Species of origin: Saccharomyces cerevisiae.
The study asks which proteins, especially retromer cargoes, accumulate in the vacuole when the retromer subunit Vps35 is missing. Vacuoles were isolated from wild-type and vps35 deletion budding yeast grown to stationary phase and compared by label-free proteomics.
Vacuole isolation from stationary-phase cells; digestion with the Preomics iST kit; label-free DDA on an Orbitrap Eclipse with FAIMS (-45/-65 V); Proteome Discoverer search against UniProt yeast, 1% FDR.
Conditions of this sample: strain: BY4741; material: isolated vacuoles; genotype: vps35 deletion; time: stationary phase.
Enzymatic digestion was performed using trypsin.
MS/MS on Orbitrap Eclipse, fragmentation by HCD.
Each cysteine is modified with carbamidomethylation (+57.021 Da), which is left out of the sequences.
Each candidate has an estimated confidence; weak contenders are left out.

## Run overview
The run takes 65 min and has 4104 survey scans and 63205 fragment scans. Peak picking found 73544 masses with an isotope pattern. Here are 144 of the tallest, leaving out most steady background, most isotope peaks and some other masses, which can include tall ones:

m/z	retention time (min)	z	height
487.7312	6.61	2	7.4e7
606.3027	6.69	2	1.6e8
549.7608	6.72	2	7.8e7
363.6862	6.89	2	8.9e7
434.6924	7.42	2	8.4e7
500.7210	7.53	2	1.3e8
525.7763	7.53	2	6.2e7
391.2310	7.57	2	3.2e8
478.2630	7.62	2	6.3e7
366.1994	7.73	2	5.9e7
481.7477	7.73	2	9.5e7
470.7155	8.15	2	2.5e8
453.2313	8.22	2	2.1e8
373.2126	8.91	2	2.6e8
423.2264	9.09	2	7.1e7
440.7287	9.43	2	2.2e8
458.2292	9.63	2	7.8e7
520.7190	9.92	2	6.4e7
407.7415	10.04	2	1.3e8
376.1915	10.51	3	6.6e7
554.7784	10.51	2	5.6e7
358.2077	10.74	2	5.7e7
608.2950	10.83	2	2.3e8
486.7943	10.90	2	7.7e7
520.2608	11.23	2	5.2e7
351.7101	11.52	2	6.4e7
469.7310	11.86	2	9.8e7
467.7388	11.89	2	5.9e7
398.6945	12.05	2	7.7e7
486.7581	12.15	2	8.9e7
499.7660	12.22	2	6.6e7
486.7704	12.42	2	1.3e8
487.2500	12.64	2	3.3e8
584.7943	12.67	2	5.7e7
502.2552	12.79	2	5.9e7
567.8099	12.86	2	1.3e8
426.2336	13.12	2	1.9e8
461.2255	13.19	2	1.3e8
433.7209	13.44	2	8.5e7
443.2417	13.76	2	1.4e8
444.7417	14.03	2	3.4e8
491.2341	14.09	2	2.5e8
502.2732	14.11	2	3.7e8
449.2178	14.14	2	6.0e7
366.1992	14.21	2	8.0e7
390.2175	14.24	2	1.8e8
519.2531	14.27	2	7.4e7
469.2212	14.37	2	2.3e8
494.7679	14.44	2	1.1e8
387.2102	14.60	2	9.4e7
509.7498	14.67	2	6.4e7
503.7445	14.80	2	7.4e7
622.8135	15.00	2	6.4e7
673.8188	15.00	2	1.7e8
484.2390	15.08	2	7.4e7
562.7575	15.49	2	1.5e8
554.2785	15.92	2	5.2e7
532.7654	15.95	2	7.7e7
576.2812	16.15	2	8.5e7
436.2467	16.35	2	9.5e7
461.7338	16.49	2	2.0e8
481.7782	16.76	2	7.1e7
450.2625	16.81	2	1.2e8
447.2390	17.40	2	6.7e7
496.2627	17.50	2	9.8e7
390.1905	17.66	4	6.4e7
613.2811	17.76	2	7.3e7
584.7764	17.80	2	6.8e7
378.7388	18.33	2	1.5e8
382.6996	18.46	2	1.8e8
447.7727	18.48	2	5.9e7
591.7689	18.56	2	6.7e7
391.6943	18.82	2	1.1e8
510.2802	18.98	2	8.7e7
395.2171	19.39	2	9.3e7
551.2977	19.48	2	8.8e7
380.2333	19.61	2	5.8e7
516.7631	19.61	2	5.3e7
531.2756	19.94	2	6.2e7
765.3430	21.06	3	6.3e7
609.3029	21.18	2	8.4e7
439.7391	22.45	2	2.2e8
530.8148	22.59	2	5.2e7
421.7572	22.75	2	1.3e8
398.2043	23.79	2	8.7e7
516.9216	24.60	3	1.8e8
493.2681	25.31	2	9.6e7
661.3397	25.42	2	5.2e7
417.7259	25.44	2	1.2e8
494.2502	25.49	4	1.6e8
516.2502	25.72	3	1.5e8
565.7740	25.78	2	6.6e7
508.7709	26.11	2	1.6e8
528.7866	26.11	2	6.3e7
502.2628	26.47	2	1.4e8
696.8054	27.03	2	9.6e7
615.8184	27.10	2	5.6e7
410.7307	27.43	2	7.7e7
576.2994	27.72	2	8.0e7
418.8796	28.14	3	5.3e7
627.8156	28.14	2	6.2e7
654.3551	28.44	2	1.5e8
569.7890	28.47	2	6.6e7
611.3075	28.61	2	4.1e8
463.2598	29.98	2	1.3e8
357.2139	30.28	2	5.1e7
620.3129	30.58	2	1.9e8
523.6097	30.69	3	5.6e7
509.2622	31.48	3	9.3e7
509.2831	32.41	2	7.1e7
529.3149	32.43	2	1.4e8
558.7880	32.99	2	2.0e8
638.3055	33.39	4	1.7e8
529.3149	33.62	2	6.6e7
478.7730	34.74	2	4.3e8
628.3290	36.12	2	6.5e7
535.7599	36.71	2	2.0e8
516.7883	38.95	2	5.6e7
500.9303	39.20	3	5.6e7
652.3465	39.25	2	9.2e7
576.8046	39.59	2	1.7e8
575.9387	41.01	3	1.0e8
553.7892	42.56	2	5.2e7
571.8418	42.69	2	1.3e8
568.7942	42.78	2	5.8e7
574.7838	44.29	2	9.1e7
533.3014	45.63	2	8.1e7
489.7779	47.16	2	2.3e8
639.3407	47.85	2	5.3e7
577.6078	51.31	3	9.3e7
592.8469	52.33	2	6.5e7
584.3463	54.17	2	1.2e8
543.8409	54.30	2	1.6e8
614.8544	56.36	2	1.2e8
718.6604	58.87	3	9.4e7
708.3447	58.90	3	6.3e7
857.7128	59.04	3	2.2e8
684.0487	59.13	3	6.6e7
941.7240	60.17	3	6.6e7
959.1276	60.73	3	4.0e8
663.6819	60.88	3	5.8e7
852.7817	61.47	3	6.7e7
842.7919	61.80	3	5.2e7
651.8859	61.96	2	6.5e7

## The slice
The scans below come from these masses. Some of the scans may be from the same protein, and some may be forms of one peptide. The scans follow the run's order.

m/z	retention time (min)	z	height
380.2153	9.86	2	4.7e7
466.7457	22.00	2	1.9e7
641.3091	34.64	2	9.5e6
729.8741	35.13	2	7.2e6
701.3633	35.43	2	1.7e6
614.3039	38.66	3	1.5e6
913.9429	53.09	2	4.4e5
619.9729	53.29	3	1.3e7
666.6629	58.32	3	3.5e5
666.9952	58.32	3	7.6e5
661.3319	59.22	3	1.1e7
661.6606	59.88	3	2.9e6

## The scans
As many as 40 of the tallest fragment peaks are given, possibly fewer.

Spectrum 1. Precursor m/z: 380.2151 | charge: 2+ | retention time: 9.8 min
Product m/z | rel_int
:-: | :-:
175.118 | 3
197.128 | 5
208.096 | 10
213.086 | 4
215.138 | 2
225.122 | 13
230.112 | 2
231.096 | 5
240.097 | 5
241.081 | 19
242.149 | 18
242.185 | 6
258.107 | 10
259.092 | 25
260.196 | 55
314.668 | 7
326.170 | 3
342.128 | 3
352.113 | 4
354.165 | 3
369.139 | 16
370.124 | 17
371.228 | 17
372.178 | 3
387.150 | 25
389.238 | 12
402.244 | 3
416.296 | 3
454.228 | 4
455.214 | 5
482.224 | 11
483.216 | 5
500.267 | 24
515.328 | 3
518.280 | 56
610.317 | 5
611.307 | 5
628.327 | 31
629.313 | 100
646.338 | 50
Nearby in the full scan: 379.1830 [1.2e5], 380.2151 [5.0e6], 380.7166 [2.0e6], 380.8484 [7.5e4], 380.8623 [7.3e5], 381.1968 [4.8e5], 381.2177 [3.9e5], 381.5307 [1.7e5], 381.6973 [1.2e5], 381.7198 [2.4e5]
Interpreted peaks: none made
Proposed peptide: not identified

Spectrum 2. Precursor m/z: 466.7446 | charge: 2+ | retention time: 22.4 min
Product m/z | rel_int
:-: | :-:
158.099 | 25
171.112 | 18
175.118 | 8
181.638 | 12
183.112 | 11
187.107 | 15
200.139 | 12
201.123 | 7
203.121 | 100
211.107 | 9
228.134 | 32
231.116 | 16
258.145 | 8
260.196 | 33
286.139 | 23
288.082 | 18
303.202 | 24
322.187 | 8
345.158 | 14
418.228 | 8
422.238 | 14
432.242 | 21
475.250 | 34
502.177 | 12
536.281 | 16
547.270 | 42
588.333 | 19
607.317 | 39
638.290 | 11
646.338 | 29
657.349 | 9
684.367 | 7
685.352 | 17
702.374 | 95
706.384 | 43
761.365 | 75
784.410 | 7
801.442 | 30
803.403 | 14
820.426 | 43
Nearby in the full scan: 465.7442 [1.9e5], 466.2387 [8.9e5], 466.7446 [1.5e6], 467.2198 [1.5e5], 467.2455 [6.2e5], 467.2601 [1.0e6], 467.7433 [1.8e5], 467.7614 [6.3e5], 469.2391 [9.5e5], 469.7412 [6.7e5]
Interpreted peaks:
- 303.202: y3
- 418.228: y4
- 475.250: y5
- 588.333: y6
- 702.374: y7
- 801.442: y8
- 231.116: b2
- 345.158: b3
- 684.367: y7-H2O
- 685.352: y7-NH3
- 784.410: y8-NH3
- 203.121: a2
- 286.139: internal-LGD
Proposed peptide: MVNLGDGVK (almost certain)

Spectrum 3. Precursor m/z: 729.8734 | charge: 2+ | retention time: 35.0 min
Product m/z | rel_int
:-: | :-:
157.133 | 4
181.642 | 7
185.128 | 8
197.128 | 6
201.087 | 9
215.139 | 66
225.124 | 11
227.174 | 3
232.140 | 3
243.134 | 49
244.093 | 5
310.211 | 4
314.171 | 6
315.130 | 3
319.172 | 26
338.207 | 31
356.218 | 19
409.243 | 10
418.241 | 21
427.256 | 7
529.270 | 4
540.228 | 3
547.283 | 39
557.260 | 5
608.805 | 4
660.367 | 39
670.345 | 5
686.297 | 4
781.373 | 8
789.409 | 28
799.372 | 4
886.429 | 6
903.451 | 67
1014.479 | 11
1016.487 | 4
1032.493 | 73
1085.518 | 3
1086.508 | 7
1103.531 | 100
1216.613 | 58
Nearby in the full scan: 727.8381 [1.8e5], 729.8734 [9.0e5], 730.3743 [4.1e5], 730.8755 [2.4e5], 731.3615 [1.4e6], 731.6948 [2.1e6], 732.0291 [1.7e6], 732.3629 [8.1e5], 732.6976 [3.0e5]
Interpreted peaks:
- 232.140: y2
- 319.172: y3
- 418.241: y4
- 547.283: y5
- 660.367: y6
- 789.409: y7
- 903.451: y8
- 1032.493: y9
- 1103.531: y10
- 1216.613: y11
- 608.805: y11^2+
- 243.134: b2
- 356.218: b3
- 427.256: b4
- 670.345: b6
- 529.270: y5-H2O
- 886.429: y8-NH3
- 1014.479: y9-H2O
- 1085.518: y10-H2O
- 1086.508: y10-NH3
- 225.124: b2-H2O
- 338.207: b3-H2O
- 409.243: b4-H2O
- 781.373: b7-H2O
- 215.139: a2
- 157.133: internal-LA-CO
- 185.128: internal-LA
- 201.087: internal-AE
- 227.174: internal-IL
- 244.093: internal-EN
- 314.171: internal-LAE
- 315.130: internal-AEN
Proposed peptide: EILAENEIEVSRG (almost certain)

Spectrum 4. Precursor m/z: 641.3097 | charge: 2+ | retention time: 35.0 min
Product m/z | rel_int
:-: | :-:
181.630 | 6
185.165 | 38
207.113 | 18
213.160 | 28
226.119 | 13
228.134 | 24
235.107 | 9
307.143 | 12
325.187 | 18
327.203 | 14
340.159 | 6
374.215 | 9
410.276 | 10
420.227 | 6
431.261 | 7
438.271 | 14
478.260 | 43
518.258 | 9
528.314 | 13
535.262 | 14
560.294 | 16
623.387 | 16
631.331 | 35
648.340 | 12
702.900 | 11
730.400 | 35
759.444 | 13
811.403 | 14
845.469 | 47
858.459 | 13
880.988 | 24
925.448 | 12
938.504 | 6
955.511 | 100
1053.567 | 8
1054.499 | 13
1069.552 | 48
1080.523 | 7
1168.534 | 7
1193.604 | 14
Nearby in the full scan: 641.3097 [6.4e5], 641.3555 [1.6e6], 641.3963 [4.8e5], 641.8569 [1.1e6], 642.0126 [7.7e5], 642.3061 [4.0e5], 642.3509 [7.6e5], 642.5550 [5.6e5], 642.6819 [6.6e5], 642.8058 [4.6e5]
Interpreted peaks:
- 307.143: y2
- 420.227: y3
- 535.262: y4
- 648.340: y5
- 811.403: y6
- 925.448: y7
- 1054.499: y8
- 1168.534: y9
- 228.134: b2
Proposed peptide: LNENYLDICK (highly likely)

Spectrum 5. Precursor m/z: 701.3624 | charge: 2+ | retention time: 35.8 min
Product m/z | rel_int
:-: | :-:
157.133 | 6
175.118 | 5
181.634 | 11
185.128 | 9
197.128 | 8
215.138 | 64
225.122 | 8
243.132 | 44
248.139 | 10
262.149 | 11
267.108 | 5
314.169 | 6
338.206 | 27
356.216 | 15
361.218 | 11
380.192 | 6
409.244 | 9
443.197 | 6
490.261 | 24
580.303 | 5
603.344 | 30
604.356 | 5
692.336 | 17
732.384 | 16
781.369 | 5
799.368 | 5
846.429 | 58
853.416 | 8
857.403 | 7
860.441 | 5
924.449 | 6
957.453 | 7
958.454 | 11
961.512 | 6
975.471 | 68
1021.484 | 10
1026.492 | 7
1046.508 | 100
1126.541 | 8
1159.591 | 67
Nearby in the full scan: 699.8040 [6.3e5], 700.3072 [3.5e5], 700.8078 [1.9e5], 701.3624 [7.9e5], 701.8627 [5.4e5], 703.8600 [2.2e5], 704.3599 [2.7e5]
Relative to scan 3, this peptide measures about 57.02 Da lighter. The peaks in common include that scan's b2 and b3. Shifted by that mass: that scan's y2 to 175.118 (y1 here), y3 to 262.149 (y2 here), y4 to 361.218 (y3 here), y5 to 490.261 (y4 here), y6 to 603.344 (y5 here).
Interpreted peaks:
- 175.118: y1
- 262.149: y2
- 361.218: y3
- 490.261: y4
- 603.344: y5
- 732.384: y6
- 846.429: y7
- 975.471: y8
- 1046.508: y9
- 1159.591: y10
- 580.303: y10^2+
- 243.132: b2
- 356.216: b3
- 957.453: y8-H2O
- 225.122: b2-H2O
- 338.206: b3-H2O
- 409.244: b4-H2O
- 781.369: b7-H2O
- 215.138: a2
- 157.133: internal-LA-CO
- 185.128: internal-LA
- 314.169: internal-LAE
Proposed peptide: EILAENEIEVSR (almost certain)

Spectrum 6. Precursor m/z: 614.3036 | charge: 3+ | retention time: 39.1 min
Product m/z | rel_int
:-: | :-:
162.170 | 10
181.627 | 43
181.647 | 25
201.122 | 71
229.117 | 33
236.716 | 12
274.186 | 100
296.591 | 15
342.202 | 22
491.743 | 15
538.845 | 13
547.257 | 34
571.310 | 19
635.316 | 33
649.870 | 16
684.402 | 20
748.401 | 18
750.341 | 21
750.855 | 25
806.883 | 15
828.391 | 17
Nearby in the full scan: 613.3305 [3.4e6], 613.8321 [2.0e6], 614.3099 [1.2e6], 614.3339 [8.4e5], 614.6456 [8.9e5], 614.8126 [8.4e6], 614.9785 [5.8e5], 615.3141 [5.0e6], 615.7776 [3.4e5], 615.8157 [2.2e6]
Interpreted peaks:
- 274.186: y2
- 635.316: y5
- 748.401: y6
- 229.117: b2
- 342.202: b3
- 828.391: b7
- 547.257: b9^2+
- 684.402: y6-CH4SO
- 201.122: a2
Proposed peptide: DLLAHYDHQIVM[Oxidation]DVR (highly likely)

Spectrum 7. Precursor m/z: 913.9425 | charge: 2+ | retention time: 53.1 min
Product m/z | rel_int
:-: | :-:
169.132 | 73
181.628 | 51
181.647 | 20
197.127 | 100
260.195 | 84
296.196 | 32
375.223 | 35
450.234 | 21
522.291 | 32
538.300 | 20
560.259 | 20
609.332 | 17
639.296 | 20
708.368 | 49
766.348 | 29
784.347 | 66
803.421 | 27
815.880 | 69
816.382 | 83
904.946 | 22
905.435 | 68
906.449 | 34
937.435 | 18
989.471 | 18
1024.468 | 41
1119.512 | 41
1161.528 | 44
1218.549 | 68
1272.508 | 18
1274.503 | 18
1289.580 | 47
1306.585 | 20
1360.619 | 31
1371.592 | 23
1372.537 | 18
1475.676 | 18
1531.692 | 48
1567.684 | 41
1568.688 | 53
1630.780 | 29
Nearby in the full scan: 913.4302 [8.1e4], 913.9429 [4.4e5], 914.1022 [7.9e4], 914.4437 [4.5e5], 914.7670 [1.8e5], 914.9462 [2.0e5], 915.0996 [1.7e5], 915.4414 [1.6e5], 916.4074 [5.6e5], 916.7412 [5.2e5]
Interpreted peaks:
- 260.195: y2
- 375.223: y3
- 522.291: y4
- 708.368: y5
- 937.435: y7
- 1024.468: y8
- 1161.528: y9
- 1218.549: y10
- 1289.580: y11
- 1360.619: y12
- 1531.692: y14
- 766.348: y14^2+
- 815.880: y15^2+
- 197.127: b2
- 296.196: b3
- 538.300: b6
- 609.332: b7
- 1119.512: b12
- 560.259: b12^2+
- 1567.684: b15
- 784.347: b15^2+
- 450.234: b5-NH3
- 169.132: a2
- 905.435: precursor-NH3^2+
- 816.382: y15^2+ M+1
- 1568.688: b15 M+1
Proposed peptide: PVVGNAAGHSNDWFDLK (almost certain)

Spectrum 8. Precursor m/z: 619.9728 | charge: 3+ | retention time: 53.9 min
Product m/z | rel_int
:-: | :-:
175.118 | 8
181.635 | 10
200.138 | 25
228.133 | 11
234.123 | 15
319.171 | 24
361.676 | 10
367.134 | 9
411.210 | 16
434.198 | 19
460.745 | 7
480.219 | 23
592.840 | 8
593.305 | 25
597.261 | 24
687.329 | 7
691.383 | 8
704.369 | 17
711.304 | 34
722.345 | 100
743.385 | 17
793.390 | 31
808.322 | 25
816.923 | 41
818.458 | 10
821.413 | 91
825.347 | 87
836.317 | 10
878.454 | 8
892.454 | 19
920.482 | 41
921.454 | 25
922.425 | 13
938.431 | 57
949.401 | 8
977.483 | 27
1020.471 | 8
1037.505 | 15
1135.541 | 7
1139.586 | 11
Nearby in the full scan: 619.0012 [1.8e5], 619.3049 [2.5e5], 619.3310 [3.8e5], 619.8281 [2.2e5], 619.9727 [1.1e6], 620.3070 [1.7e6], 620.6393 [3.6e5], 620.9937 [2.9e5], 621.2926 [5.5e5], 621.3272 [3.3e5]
Interpreted peaks:
- 175.118: y1
- 319.171: y3
- 434.198: y4
- 597.261: y5
- 711.304: y6
- 825.347: y7
- 938.431: y8
- 1037.505: y9
- 367.134: b3
- 480.219: b4
- 593.305: b5
- 722.345: b6
- 361.676: b6^2+
- 821.413: b7
- 411.210: b7^2+
- 920.482: b8
- 460.745: b8^2+
- 808.322: y7-NH3
- 1020.471: y9-NH3
- 200.138: internal-LN-CO
- 228.133: internal-LN
Proposed peptide: HNDIIEVVLNNYDSGR (almost certain)

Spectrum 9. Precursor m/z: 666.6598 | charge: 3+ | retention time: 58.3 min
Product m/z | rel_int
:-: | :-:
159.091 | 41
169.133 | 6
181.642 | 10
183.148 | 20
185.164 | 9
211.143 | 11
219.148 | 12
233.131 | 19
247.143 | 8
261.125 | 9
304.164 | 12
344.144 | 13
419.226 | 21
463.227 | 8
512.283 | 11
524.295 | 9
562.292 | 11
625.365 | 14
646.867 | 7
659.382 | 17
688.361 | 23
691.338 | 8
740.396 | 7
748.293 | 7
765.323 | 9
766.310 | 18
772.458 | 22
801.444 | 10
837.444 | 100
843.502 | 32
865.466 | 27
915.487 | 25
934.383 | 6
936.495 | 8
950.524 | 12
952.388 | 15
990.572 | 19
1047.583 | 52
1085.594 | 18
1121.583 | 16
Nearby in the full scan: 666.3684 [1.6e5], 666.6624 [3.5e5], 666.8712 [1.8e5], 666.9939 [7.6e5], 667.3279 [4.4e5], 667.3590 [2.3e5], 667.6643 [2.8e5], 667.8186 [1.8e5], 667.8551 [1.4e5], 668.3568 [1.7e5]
Interpreted peaks:
- 512.283: y4
- 625.365: y5
- 740.396: y6
- 837.444: y7
- 419.226: y7^2+
- 950.524: y8
- 1047.583: y9
- 524.295: y9^2+
- 261.125: b2
- 765.323: b7
- 748.293: b7-NH3
- 934.383: b8-NH3
- 233.131: a2
- 183.148: internal-PL-CO
- 211.143: internal-PL
- 463.227: internal-PDIH
- 691.338: internal-PDIHVE
- 159.091: W immonium
Proposed peptide: M[Oxidation]IGFNGEWPLPDIHVEK (almost certain)

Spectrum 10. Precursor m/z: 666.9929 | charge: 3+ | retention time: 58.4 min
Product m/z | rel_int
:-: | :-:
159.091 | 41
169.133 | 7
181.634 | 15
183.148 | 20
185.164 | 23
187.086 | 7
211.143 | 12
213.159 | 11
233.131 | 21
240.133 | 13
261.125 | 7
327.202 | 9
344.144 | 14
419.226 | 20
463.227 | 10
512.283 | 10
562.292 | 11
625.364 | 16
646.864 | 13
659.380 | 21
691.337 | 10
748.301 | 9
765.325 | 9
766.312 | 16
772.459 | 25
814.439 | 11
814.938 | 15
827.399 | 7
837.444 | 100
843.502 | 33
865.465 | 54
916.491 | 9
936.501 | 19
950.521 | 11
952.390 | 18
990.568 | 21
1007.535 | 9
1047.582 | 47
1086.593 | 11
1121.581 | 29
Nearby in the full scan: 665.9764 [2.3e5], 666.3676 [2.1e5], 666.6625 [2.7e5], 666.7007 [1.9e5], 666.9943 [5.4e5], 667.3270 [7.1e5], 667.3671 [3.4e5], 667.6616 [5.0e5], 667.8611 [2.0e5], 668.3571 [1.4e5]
Compared with scan 9, the neutral mass is about 1.00 Da heavier. The peaks in common include scan 9's b2, y4, y5, y7, y7^2+, y8 and y9. Moved by the same mass: that scan's b7 to 766.312.
Interpreted peaks:
- 512.283: y4
- 625.364: y5
- 837.444: y7
- 419.226: y7^2+
- 950.521: y8
- 1047.582: y9
- 261.125: b2
- 766.312: b7
- 952.390: b8
- 748.301: b7-H2O
- 233.131: a2
- 183.148: internal-PL-CO
- 211.143: internal-PL
- 463.227: internal-PDIH
- 691.337: internal-PDIHVE
- 159.091: W immonium
Proposed peptide: M[Oxidation]IGFN[Deamidated]GEWPLPDIHVEK (more likely than not)

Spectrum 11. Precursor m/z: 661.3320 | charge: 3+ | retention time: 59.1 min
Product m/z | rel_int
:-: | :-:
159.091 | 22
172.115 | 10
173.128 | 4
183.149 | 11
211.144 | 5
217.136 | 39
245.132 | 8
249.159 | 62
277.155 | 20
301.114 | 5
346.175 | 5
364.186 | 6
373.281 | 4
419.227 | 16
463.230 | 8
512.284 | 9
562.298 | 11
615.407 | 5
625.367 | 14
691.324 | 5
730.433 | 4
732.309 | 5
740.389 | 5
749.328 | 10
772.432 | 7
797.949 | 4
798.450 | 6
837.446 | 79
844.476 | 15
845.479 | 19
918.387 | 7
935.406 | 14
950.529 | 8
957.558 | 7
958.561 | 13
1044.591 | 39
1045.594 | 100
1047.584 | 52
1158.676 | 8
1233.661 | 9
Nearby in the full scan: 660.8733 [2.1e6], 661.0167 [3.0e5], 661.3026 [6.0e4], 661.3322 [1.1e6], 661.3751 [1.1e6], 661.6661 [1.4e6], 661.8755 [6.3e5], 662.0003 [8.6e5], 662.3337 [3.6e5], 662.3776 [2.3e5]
Against scan 9, this peptide measures about 15.98 Da lighter. Recurring here: that scan's y4, y5, y6, y7, y7^2+, y8 and y9. Moved by the same mass: that scan's b7 to 749.328.
Interpreted peaks:
- 512.284: y4
- 625.367: y5
- 740.389: y6
- 837.446: y7
- 419.227: y7^2+
- 950.529: y8
- 1047.584: y9
- 1233.661: y10
- 245.132: b2
- 749.328: b7
- 935.406: b8
- 732.309: b7-NH3
- 918.387: b8-NH3
- 217.136: a2
- 183.149: internal-PL-CO
- 211.144: internal-PL
- 301.114: internal-NGE
- 463.230: internal-PDIH
- 562.298: internal-PDIHV
- 159.091: W immonium
Proposed peptide: MIGFNGEWPLPDIHVEK (almost certain)

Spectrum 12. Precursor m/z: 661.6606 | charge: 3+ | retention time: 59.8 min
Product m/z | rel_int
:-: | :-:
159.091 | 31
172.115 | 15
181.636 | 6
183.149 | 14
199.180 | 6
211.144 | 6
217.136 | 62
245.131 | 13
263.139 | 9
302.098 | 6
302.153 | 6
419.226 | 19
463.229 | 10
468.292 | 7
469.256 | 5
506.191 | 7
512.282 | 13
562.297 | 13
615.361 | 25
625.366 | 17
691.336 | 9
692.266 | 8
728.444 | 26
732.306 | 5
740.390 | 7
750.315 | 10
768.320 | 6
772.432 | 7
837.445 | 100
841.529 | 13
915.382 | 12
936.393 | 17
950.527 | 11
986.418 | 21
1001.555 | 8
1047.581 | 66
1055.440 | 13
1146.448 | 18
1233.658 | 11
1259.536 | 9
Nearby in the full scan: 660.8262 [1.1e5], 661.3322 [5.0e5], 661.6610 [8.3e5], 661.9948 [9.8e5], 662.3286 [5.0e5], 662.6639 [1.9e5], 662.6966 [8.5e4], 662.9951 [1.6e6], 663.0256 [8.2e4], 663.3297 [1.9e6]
Relative to scan 11, the neutral mass is about 0.99 Da heavier. The peaks in common include scan 11's y4, y5, y6, y7, y7^2+, y8, y9 and y10. Shifted by that mass: that scan's b7 to 750.315, b8 to 936.393.
Interpreted peaks:
- 512.282: y4
- 625.366: y5
- 740.390: y6
- 837.445: y7
- 419.226: y7^2+
- 950.527: y8
- 1047.581: y9
- 1233.658: y10
- 245.131: b2
- 302.153: b3
- 750.315: b7
- 936.393: b8
- 732.306: b7-H2O
- 217.136: a2
- 183.149: internal-PL-CO
- 211.144: internal-PL
- 302.098: internal-N[Deamidated]GE
- 463.229: internal-PDIH
- 562.297: internal-PDIHV
- 691.336: internal-PDIHVE
- 159.091: W immonium
Proposed peptide: MIGFN[Deamidated]GEWPLPDIHVEK (highly likely)

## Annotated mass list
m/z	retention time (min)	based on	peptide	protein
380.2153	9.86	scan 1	no label	-
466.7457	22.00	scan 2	MVNLGDGVK	FET5
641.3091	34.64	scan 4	LNENYLDICK	FET5
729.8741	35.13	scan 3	EILAENEIEVSRG	FET5
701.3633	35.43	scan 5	EILAENEIEVSR	FET5
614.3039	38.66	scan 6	DLLAHYDHQIVM[Oxidation]DVR	FET5
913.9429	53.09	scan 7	PVVGNAAGHSNDWFDLK	FET5
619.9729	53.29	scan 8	HNDIIEVVLNNYDSGR	FET5
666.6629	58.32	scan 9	M[Oxidation]IGFNGEWPLPDIHVEK	FET5
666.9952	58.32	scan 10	M[Oxidation]IGFN[Deamidated]GEWPLPDIHVEK (uncertain)	FET5, if the peptide is right
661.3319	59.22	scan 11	MIGFNGEWPLPDIHVEK	FET5
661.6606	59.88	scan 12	MIGFN[Deamidated]GEWPLPDIHVEK	FET5

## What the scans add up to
- Scans 2, 3, 4, 5, 6, 7, 8, 9, 11 and 12: 8 peptides of Iron transport multicopper oxidase FET5 (FET5, P43561). These scans cover residues 42-58, 335-358, 402-417, 524-533, 538-554 and 610-622 of its 622 residues. Scan 10 may belong here too.